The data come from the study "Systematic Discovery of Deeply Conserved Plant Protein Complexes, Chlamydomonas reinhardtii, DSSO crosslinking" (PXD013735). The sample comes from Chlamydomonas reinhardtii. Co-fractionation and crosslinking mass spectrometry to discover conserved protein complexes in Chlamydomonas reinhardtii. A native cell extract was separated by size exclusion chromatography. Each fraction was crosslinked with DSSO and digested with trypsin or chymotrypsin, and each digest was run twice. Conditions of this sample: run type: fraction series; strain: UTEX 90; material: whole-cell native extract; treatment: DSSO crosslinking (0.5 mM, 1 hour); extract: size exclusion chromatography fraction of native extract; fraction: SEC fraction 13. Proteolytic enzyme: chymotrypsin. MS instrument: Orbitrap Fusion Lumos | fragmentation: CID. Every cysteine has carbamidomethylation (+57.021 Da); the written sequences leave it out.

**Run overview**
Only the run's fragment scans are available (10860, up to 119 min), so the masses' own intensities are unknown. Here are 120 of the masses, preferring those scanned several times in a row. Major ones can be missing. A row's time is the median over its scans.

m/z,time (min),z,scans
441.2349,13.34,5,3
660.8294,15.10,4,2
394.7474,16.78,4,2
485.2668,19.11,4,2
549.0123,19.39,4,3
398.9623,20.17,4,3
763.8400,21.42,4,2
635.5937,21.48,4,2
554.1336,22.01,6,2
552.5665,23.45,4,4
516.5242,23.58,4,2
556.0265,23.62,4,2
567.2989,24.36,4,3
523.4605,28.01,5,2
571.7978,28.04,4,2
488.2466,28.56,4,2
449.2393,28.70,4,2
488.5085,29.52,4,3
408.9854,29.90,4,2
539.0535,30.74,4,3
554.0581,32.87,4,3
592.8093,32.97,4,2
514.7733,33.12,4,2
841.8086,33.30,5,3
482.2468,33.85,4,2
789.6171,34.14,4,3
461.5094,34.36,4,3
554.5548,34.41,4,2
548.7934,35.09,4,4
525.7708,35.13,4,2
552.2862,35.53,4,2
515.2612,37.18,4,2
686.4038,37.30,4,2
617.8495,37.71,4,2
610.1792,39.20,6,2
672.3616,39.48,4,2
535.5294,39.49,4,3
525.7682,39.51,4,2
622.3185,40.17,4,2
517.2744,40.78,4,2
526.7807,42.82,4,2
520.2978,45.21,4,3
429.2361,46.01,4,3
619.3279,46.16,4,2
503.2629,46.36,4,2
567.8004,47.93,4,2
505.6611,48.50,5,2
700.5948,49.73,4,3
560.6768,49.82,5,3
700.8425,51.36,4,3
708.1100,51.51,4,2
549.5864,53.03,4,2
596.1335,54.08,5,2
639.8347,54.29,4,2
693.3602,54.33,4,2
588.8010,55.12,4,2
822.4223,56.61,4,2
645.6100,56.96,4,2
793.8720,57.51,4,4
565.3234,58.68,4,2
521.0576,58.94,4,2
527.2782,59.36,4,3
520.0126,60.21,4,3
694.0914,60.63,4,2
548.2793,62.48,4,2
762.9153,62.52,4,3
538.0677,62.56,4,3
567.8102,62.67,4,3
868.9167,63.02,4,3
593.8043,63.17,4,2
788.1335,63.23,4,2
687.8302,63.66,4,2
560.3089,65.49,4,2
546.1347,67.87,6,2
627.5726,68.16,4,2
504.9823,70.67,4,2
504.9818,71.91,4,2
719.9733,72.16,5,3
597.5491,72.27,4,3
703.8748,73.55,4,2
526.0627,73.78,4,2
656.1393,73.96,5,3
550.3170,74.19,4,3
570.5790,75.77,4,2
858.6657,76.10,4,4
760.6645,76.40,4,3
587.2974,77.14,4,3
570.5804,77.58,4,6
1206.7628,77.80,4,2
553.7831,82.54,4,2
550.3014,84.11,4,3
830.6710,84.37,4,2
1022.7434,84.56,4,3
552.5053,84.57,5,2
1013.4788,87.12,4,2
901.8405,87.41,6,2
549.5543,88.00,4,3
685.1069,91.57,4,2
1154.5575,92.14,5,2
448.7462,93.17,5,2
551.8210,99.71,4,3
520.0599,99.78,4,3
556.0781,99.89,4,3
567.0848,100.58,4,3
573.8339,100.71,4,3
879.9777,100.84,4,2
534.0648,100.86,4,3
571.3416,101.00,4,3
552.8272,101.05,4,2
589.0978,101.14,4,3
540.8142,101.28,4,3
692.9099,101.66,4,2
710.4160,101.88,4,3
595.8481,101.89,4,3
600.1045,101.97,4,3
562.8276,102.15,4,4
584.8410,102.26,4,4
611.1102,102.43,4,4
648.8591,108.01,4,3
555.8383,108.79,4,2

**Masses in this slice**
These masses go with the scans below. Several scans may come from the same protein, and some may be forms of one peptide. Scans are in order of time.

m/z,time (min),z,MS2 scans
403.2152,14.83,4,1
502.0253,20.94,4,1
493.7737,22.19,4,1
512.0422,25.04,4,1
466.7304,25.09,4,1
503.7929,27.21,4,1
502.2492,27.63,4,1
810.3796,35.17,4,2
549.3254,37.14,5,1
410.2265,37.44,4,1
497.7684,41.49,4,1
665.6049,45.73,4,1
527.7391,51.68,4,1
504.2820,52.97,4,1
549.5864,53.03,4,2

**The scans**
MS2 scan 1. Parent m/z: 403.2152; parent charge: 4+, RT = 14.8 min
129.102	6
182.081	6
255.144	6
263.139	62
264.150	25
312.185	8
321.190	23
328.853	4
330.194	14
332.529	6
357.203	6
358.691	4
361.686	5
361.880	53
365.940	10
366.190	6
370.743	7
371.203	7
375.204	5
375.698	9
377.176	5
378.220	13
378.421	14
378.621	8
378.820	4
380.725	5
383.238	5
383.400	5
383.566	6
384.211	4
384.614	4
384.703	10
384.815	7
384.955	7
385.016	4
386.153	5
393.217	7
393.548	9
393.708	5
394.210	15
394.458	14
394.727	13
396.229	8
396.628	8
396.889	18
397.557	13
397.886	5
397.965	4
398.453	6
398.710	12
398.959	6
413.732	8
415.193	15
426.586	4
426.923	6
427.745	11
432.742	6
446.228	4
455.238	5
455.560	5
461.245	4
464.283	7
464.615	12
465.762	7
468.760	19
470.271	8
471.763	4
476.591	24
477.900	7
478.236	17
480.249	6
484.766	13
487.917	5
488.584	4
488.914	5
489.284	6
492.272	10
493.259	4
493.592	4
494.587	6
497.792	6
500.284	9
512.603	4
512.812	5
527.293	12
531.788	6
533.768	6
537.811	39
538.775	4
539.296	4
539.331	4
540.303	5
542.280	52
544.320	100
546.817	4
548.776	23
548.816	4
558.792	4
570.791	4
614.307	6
Labelled peaks: 383.24: y3 | 470.27: y4 | 527.29: y5 | 264.15: y5++ | 415.19: b3 | 371.20: b6++ | 427.75: b7++ | 484.77: b8++ | 542.28: b9++ | 570.79: b10++ | 614.31: b11++ | 455.56: b12+++ | 488.58: b13+++ | 129.10: y1-H2O | 255.14: y5-H2O++ | 533.77: b9-NH3++ | 398.71: p-H2O++++ | 398.96: p-NH3++++ | 488.91: b13+++ isotope
Peptide call: REEGRLINDGSHVK
Posterior probability: 99%
Source protein: Uncharacterized protein (CHLRE_09g388200v5, A8IZK3)

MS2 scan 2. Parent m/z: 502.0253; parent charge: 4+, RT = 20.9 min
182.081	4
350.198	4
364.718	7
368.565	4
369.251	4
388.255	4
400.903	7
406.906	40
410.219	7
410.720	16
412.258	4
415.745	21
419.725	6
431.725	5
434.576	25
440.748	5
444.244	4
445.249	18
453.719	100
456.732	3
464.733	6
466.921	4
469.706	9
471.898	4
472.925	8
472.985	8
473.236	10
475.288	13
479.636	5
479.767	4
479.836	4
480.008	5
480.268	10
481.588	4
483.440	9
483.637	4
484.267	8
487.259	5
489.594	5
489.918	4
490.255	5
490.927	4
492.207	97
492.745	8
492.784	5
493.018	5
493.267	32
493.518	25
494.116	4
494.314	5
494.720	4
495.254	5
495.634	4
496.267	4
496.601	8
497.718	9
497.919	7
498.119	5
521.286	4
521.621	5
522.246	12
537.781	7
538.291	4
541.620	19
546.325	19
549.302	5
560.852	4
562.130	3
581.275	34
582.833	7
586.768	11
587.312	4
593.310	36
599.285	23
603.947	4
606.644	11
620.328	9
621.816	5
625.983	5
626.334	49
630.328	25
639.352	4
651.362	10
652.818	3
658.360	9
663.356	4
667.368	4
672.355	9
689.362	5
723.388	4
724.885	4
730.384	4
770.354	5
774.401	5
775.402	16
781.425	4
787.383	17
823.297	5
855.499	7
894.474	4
Labelled peaks: 388.26: y4 | 475.29: y5 | 546.33: y6 | 368.57: y11+++ | 406.91: y12+++ | 667.37: y13++ | 445.25: y13+++ | 724.89: y14++ | 781.43: y15++ | 521.29: y15+++ | 593.31: y17+++ | 626.33: y18+++ | 444.24: b4 | 672.36: b6 | 787.38: b7 | 630.33: b11++ | 730.38: b13++ | 487.26: b13+++ | 894.47: b17++ | 639.35: b18+++ | 364.72: y8-H2O++ | 658.36: y13-H2O++ | 770.35: b7-NH3 | 621.82: b11-NH3++ | 521.62: y15+++ isotope
Peptide call: KVSELDDDKTKTVASVAKA
Posterior probability: 99%
Source protein: Uncharacterized protein (CHLRE_06g272850v5, A8HVP7)

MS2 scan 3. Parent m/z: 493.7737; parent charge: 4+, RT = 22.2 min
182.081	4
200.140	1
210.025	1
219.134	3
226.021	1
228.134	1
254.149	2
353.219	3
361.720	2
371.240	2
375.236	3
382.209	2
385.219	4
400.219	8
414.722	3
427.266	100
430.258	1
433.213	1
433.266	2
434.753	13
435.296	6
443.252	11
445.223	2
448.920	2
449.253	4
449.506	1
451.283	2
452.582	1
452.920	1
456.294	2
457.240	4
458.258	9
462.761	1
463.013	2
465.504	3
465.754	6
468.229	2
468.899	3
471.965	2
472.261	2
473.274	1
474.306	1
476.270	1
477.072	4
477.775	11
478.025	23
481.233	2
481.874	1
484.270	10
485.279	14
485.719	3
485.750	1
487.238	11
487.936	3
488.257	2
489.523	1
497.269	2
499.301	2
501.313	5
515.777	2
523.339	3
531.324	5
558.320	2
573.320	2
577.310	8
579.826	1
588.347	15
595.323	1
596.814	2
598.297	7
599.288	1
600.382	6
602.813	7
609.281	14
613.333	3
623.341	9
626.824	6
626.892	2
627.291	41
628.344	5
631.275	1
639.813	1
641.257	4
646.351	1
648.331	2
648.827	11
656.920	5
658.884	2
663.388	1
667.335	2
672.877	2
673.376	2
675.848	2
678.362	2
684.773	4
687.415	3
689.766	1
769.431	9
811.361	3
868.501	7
Labelled peaks: 515.78: y9++ | 579.83: y10++ | 623.34: y11++ | 672.88: y12++ | 448.92: y12+++ | 371.24: b3 | 499.30: b4 | 628.34: b5 | 663.39: b12++ | 385.22: y3-H2O | 477.78: p-CH4SO++++ | 489.52: p-NH3++++ | 478.03: p-CH4SO++++ isotope | 673.38: y12++ isotope
Peptide call: RTLQEVSKARGVPM(ox)DRL
Posterior probability: 80%
Alternatives: other (confidence 20%)
Source protein: Uncharacterized protein (CHLRE_16g659950v5, A8J8M5), if the peptide is right

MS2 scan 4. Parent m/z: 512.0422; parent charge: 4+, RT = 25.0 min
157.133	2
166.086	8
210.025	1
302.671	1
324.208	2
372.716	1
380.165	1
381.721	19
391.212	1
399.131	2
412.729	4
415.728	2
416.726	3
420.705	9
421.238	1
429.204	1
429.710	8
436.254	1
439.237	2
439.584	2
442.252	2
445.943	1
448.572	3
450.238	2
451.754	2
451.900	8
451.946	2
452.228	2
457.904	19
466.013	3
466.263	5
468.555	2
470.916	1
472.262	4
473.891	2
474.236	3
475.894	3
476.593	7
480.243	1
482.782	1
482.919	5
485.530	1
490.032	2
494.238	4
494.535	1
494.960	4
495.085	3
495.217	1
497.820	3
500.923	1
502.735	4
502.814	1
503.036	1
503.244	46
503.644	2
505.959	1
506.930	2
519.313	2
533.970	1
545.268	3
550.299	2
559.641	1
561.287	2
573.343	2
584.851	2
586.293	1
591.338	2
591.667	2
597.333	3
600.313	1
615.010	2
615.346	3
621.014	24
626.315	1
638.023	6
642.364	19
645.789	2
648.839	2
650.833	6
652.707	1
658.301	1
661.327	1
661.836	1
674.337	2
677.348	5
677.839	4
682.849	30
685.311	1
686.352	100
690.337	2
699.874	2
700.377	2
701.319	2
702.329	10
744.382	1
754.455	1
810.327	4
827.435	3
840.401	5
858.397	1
Labelled peaks: 519.31: y5 | 324.21: y6++ | 381.72: y7++ | 439.24: y8++ | 661.33: y12++ | 559.64: y15+++ | 597.33: y16+++ | 621.01: y17+++ | 466.01: y17++++ | 584.85: b11++ | 642.36: b12++ | 699.87: b13++ | 652.71: b18+++ | 372.72: y7-H2O++ | 157.13: a2 | 466.26: y17++++ isotope | 700.38: b13++ isotope
Peptide call: AIAIKKVSELDDDKTKTVA
Posterior probability: 99%
Source protein: Uncharacterized protein (CHLRE_06g272850v5, A8HVP7)

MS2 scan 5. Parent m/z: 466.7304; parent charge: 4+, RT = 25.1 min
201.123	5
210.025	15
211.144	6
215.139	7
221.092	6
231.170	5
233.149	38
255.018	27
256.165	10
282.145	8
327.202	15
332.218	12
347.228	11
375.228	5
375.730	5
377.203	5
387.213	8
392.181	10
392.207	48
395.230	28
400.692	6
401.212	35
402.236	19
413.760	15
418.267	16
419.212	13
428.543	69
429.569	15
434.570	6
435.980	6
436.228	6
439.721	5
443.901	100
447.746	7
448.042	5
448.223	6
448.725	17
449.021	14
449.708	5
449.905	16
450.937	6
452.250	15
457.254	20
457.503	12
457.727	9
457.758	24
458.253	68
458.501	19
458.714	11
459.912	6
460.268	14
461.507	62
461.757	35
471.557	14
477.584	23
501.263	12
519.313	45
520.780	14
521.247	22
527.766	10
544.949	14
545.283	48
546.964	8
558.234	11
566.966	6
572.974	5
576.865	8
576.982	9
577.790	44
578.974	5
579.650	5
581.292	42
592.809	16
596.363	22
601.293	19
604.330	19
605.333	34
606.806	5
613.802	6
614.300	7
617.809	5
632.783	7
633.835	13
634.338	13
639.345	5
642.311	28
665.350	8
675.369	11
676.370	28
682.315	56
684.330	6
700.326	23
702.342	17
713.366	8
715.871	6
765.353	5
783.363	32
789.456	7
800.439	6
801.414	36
Labelled peaks: 452.25: y4 | 581.29: y5 | 521.25: b9++ | 577.79: b10++ | 642.31: b11++ | 428.54: b11+++ | 471.56: b12+++ | 282.15: y5-H2O++ | 419.21: b7-H2O++
Peptide call: VACRRPDADLEEAKAY
Posterior probability: 80%
Alternatives: other (confidence 20%)
Source protein: Uncharacterized protein (CHLRE_12g546600v5, A8IYA1), if the peptide is right

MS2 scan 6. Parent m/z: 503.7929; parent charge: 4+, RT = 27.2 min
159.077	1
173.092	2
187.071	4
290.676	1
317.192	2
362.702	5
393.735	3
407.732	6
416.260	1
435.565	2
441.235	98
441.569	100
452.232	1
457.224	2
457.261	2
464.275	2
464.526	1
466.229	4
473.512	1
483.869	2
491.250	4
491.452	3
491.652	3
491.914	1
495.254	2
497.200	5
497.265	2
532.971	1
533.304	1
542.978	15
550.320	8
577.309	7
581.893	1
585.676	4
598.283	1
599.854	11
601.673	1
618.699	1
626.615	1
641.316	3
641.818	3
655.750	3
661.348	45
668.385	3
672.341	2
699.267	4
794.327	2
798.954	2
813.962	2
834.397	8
Labelled peaks: 317.19: y3 | 416.26: y4 | 550.32: y12++ | 599.85: y13++ | 668.39: y14++ | 813.96: y17++ | 542.98: y17+++ | 585.68: y18+++ | 618.70: y19+++ | 464.28: y19++++ | 159.08: b2 | 290.68: b6++ | 407.73: b8++ | 457.26: b9++ | 798.95: b17++ | 532.97: b17+++ | 464.53: y19++++ isotope | 533.30: b17+++ isotope
Peptide call: SAVKPPPHVSARGVAAAVAAR
Posterior probability: 90%
Source protein: Uncharacterized protein (CHLRE_09g417200v5, A8J538)

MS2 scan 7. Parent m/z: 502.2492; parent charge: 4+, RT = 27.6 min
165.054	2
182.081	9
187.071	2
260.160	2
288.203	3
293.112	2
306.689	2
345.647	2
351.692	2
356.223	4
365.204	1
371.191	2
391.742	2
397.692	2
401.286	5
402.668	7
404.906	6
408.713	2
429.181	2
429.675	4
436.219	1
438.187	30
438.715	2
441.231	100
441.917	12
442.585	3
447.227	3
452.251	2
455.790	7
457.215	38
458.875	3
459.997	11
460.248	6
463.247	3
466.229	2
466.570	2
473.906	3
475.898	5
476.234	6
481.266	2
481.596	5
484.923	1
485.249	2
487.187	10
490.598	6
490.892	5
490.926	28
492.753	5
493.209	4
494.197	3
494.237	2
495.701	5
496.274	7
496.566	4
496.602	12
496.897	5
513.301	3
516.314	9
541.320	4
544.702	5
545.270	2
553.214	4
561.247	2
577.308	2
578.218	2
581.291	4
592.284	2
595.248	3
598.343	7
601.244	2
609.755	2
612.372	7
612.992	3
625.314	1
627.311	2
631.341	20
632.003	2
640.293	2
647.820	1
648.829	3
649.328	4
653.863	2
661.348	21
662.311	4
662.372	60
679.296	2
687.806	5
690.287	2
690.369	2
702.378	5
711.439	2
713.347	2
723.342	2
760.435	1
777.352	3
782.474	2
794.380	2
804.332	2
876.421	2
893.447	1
Labelled peaks: 182.08: y1 | 452.25: y4 | 581.29: y5 | 592.28: b11++ | 648.83: b12++ | 713.35: b13++ | 475.90: b13+++ | 476.23: b13+++ isotope | 649.33: b12++ isotope
Peptide call: AAVACRRPDADLEEAKAY
Posterior probability: 85%
Alternatives: other (confidence 15%)
Source protein: Uncharacterized protein (CHLRE_12g546600v5, A8IYA1)

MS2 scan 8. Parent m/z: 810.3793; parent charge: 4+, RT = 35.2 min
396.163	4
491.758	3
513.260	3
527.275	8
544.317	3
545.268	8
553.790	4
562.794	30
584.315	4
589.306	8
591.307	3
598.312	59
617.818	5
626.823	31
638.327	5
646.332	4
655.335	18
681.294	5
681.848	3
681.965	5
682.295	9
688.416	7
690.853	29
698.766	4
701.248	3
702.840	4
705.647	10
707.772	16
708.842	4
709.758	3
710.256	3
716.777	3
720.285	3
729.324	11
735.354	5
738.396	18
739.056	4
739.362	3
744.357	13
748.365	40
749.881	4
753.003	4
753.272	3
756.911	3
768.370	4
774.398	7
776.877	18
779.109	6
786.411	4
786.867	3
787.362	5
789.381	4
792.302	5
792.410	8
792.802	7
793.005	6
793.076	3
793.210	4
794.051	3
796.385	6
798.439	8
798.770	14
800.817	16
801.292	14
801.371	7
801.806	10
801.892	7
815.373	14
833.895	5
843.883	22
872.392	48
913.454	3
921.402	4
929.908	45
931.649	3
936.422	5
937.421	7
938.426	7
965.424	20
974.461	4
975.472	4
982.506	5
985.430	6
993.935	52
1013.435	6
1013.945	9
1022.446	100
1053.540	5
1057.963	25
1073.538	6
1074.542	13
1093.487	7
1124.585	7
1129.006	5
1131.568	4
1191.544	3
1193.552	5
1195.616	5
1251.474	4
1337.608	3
Labelled peaks: 786.87: y15++ | 815.37: y16++ | 843.88: y17++ | 872.39: y18++ | 929.91: y19++ | 965.42: y20++ | 993.94: y21++ | 1022.45: y22++ | 681.97: y22+++ | 1057.96: y23++ | 705.65: y23+++ | 1093.49: y24++ | 729.32: y24+++ | 1129.01: y25++ | 753.00: y25+++ | 982.51: b12 | 491.76: b12++ | 1053.54: b13 | 527.28: b13++ | 1124.59: b14 | 562.79: b14++ | 1195.62: b15 | 598.31: b15++ | 626.82: b16++ | 655.34: b17++ | 690.85: b18++ | 748.37: b19++ | 776.88: b20++ | 833.90: b22++ | 1191.54: b31++ | 985.43: y21-NH3++ | 1013.44: y22-H2O++ | 553.79: b14-H2O++ | 589.31: b15-H2O++ | 617.82: b16-H2O++ | 681.85: b18-H2O++ | 739.36: b19-H2O++ | 768.37: b20-NH3++ | 796.39: b21-H2O++ | 682.30: y22+++ isotope | 1013.95: y22-H2O++ isotope
Peptide call: GALVDRAGGGGAAAAGGADGGGDDAGGGAATNPERRW
Posterior probability: 90%
Source protein: Uncharacterized protein (CHLRE_10g425700v5, A0A2K3D9G6)

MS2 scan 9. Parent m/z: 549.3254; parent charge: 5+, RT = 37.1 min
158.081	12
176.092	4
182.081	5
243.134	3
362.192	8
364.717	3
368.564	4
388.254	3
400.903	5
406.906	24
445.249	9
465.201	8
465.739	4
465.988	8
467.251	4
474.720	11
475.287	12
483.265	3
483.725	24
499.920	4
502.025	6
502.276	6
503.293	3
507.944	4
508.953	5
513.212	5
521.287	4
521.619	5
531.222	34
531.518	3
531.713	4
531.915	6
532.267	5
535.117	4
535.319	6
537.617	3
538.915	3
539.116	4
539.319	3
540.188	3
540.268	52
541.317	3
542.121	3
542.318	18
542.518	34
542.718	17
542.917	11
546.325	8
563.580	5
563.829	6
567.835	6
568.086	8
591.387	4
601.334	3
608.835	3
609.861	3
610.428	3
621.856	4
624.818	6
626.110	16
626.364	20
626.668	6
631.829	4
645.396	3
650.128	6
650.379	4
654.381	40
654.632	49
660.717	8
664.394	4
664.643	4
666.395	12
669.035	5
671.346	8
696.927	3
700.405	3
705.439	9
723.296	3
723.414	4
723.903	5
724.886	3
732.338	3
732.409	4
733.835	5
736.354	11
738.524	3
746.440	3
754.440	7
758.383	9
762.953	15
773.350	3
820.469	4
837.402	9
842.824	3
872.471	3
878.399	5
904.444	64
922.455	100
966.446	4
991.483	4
Against scan 2, this peptide measures about 737.52 Da heavier. Shared peaks include that scan's y4, y5, y6, y11+++, y12+++, y13+++, y14++ and y15+++.
Labelled peaks: 388.25: y4 | 475.29: y5 | 546.33: y6 | 645.40: y7 | 746.44: y8 | 368.56: y11+++ | 609.86: y12++ | 406.91: y12+++ | 445.25: y13+++ | 724.89: y14++ | 521.29: y15+++ | 669.04: y19+++ | 610.43: b6 | 738.52: b7 | 591.39: b11++ | 705.44: b13++ | 762.95: b14++ | 820.47: b15++ | 666.40: b18+++ | 364.72: y8-H2O++ | 696.93: b13-NH3++ | 754.44: b14-NH3++ | 521.62: y15+++ isotope
Peptide call: KLAIAIKKVSELDDDKTKTVASVAKA
Posterior probability: 90%
Source protein: Uncharacterized protein (CHLRE_06g272850v5, A8HVP7)

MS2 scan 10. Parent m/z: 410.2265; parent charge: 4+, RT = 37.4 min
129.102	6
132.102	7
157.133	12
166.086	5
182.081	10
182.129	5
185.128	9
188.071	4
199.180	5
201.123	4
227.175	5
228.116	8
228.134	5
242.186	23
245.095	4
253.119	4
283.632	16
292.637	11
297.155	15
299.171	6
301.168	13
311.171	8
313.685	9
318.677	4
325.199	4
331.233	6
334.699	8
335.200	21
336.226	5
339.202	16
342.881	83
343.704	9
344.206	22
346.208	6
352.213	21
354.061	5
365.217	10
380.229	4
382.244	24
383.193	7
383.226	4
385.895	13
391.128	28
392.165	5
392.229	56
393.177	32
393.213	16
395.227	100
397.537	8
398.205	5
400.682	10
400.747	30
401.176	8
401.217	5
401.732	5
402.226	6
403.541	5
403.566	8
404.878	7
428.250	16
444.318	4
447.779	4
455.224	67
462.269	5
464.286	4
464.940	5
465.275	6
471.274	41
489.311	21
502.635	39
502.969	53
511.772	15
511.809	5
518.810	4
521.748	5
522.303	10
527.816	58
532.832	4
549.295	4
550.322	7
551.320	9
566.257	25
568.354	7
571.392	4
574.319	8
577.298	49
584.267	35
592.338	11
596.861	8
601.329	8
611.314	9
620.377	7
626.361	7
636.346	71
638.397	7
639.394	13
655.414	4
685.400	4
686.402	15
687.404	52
Labelled peaks: 132.10: y1 | 398.21: y3 | 455.22: y4 | 228.12: y4++ | 584.27: y5 | 292.64: y5++ | 227.18: b2 | 471.27: b8++ | 527.82: b9++ | 352.21: b9+++ | 592.34: b10++ | 395.23: b10+++ | 566.26: y5-H2O | 283.63: y5-H2O++ | 462.27: b8-H2O++ | 518.81: b9-H2O++ | 199.18: a2
Peptide call: IIKEARETLEGEHL
Posterior probability: 90%
Source protein: Eukaryotic translation initiation factor 3 subunit A (CHLRE_13g564250v5, A0A2K3CZ51)

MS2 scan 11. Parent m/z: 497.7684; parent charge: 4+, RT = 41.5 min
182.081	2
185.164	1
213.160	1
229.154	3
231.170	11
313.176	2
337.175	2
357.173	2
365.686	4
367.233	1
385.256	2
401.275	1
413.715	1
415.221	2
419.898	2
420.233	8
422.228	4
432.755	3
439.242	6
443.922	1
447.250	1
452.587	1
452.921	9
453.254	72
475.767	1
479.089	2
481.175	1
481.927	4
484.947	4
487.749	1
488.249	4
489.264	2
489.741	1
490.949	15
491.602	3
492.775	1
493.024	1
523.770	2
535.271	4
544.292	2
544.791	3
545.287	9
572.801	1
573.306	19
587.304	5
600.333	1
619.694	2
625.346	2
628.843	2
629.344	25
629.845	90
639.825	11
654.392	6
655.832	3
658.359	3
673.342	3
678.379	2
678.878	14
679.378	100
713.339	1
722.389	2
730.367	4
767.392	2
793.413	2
Labelled peaks: 229.15: y2 | 385.26: y3 | 545.29: y4 | 673.34: y5 | 337.18: y5++ | 730.37: y6 | 365.69: y6++ | 422.23: y7++ | 793.41: y14++ | 523.77: b9++ | 573.31: b10++ | 629.85: b11++ | 420.23: b11+++ | 658.36: b12++ | 439.24: b12+++ | 722.39: b13++ | 481.93: b13+++ | 535.27: b14+++ | 587.30: b15+++ | 713.34: y6-NH3 | 357.17: y6-NH3++ | 413.72: y7-NH3++
Peptide call: FRVREGDSVVIGQCRPL
Posterior probability: 99%
Source protein: Small ribosomal subunit protein uS17 N-terminal domain-containing protein (CHLRE_12g514500v5, A8JHC3)

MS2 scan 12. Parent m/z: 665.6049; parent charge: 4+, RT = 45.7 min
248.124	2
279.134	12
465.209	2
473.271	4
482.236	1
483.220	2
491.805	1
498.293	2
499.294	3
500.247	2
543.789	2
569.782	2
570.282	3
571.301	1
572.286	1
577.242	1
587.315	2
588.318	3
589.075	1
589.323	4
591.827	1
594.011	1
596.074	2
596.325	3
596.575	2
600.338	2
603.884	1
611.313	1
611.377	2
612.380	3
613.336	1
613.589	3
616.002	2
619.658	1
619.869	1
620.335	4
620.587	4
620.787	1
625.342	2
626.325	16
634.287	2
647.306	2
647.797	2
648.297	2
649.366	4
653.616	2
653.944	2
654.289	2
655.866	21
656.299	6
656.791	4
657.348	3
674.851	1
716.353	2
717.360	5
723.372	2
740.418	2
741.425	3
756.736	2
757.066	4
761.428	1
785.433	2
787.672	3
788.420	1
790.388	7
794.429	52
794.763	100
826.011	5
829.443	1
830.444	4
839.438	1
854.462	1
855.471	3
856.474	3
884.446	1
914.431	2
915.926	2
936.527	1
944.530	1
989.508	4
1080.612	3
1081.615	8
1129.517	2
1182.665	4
Labelled peaks: 279.13: y2 | 989.51: y8 | 761.43: y13++ | 569.78: b11++ | 626.33: b12++ | 674.85: b13++ | 723.37: b14++ | 619.66: b18+++ | 756.74: b21+++ | 794.43: b22+++ | 611.31: PDREL internal | 570.28: b11++ isotope | 757.07: b21+++ isotope | 794.76: b22+++ isotope
Peptide call: RGATPGTPDRELPPPKGEKPWLPY
Posterior probability: 90%
Source protein: Lipoxygenase (CHLRE_12g512300v5, A0A2K3D2I6)

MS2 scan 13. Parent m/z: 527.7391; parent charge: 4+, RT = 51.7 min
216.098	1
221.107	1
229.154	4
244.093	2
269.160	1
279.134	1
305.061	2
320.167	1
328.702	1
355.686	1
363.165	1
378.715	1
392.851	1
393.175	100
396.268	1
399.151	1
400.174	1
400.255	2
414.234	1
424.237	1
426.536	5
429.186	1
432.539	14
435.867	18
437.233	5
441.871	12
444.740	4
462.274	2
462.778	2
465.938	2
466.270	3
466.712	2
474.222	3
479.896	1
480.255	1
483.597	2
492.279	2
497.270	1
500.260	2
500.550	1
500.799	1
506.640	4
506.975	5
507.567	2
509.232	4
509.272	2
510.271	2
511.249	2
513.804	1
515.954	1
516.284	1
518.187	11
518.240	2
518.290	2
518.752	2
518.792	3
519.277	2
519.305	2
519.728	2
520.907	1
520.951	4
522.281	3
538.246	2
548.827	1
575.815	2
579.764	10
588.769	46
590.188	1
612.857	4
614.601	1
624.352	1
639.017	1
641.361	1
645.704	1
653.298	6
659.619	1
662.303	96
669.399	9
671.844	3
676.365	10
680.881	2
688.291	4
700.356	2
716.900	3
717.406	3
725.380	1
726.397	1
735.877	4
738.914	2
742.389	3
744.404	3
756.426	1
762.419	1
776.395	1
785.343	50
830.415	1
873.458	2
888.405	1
Labelled peaks: 269.16: y2 | 688.29: y5 | 785.34: y6 | 393.18: y6++ | 466.71: y7++ | 244.09: b3 | 538.25: b10++ | 588.77: b11++ | 392.85: b11+++ | 662.30: b12++ | 441.87: b12+++ | 474.22: b13+++ | 659.62: b17+++ | 579.76: b11-H2O++ | 653.30: b12-H2O++ | 216.10: a3
Peptide call: DAGM(ox)KRADVDTFPCCVHL
Posterior probability: 90%
Source protein: Uncharacterized protein (CHLRE_09g388200v5, A8IZK3)

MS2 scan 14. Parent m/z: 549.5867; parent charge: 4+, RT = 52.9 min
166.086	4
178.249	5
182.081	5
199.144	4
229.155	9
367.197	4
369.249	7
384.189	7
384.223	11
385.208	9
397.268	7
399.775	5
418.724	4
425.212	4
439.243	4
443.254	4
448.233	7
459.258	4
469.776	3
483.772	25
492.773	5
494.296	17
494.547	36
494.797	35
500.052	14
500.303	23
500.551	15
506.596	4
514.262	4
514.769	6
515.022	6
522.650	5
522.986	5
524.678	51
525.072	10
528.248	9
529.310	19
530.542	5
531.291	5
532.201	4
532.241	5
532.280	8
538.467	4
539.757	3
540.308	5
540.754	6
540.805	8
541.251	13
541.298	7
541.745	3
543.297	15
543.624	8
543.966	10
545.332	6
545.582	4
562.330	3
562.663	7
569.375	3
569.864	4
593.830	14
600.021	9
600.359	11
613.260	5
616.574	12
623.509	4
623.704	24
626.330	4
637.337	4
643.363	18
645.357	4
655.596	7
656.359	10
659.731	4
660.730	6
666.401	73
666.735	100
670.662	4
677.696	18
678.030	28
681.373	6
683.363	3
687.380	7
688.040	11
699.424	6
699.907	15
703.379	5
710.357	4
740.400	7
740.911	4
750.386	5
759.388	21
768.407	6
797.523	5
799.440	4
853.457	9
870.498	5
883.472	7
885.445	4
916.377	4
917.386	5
Labelled peaks: 529.31: y10++ | 593.83: y11++ | 643.36: y12++ | 699.91: y13++ | 562.33: y16+++ | 600.02: y17+++ | 623.70: y18+++ | 666.40: y19+++ | 500.05: y19++++ | 699.42: y20+++ | 199.14: b2 | 797.52: b8 | 569.86: b11++ | 522.65: b15+++ | 545.33: p-NH3++++ | 500.30: y19++++ isotope | 500.55: y19++++ 2nd isotope | 522.99: b15+++ isotope | 545.58: p-NH3++++ isotope | 562.66: y16+++ isotope | 600.36: y17+++ isotope | 666.74: y19+++ isotope
Peptide call: VVKAIGTKLVEGRVDSVRGVL
Posterior probability: 99%
Source protein: Uncharacterized protein (CHLRE_09g417200v5, A8J538)

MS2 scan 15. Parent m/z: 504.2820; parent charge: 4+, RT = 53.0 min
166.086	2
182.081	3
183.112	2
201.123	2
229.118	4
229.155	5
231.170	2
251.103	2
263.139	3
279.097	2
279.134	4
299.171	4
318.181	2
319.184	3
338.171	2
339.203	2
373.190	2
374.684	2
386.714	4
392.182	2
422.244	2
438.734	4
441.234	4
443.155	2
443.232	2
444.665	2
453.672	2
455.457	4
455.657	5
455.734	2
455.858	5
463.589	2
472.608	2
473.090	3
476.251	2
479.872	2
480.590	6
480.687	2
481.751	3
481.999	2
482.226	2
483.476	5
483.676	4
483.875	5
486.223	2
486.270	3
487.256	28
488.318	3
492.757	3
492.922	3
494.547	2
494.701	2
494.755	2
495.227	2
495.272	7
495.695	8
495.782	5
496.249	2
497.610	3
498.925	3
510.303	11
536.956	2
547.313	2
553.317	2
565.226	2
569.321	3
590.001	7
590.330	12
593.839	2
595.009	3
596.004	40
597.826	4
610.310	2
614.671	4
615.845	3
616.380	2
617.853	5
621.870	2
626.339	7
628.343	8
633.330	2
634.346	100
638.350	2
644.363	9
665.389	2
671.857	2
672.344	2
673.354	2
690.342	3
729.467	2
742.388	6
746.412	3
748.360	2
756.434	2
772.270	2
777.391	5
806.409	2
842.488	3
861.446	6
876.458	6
Labelled peaks: 166.09: y1 | 593.84: y10++ | 644.36: y11++ | 472.61: y12+++ | 510.30: y13+++ | 553.32: y14+++ | 596.00: y15+++ | 634.35: y16+++ | 229.12: b2 | 486.22: b4 | 756.43: y13-NH3++ | 201.12: a2
Peptide call: IDQEIKTGEQPRIRALF
Posterior probability: 99%
Source protein: S1 motif domain-containing protein (CHLRE_10g428750v5, A0A2K3D9Q2)

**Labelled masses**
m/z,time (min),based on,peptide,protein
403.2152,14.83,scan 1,REEGRLINDGSHVK,Uncharacterized protein (A8IZK3)
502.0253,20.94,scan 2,KVSELDDDKTKTVASVAKA,Uncharacterized protein (A8HVP7)
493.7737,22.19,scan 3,RTLQEVSKARGVPM(ox)DRL (uncertain),"Uncharacterized protein (A8J8M5), if the peptide is right"
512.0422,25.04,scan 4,AIAIKKVSELDDDKTKTVA,Uncharacterized protein (A8HVP7)
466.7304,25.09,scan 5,VACRRPDADLEEAKAY (uncertain),"Uncharacterized protein (A8IYA1), if the peptide is right"
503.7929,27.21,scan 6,SAVKPPPHVSARGVAAAVAAR,Uncharacterized protein (A8J538)
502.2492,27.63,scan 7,AAVACRRPDADLEEAKAY,Uncharacterized protein (A8IYA1)
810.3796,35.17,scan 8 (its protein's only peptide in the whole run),GALVDRAGGGGAAAAGGADGGGDDAGGGAATNPERRW,Uncharacterized protein (A0A2K3D9G6) (rests on one peptide)
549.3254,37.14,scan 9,KLAIAIKKVSELDDDKTKTVASVAKA,Uncharacterized protein (A8HVP7)
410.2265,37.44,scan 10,IIKEARETLEGEHL,Eukaryotic translation initiation factor 3 subunit A (A0A2K3CZ51)
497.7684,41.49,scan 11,FRVREGDSVVIGQCRPL,Small ribosomal subunit protein uS17 N-terminal domain-containing protein (A8JHC3)
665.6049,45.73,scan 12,RGATPGTPDRELPPPKGEKPWLPY,Lipoxygenase (A0A2K3D2I6)
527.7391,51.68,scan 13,DAGM(ox)KRADVDTFPCCVHL,Uncharacterized protein (A8IZK3)
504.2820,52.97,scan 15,IDQEIKTGEQPRIRALF,S1 motif domain-containing protein (A0A2K3D9Q2)
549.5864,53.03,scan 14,VVKAIGTKLVEGRVDSVRGVL,Uncharacterized protein (A8J538)

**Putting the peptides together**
- Scans 1 and 13: 2 peptides of Uncharacterized protein (CHLRE_09g388200v5, A8IZK3). These scans cover residues 35-52 and 185-198 of its 230 residues.
- Scans 2, 4 and 9: 3 peptides of Uncharacterized protein (CHLRE_06g272850v5, A8HVP7). These scans cover residues 210-235 of its 235 residues.
- Scans 6 and 14: 2 peptides of Uncharacterized protein (CHLRE_09g417200v5, A8J538). These scans cover residues 343-363 and 400-420 of its 420 residues.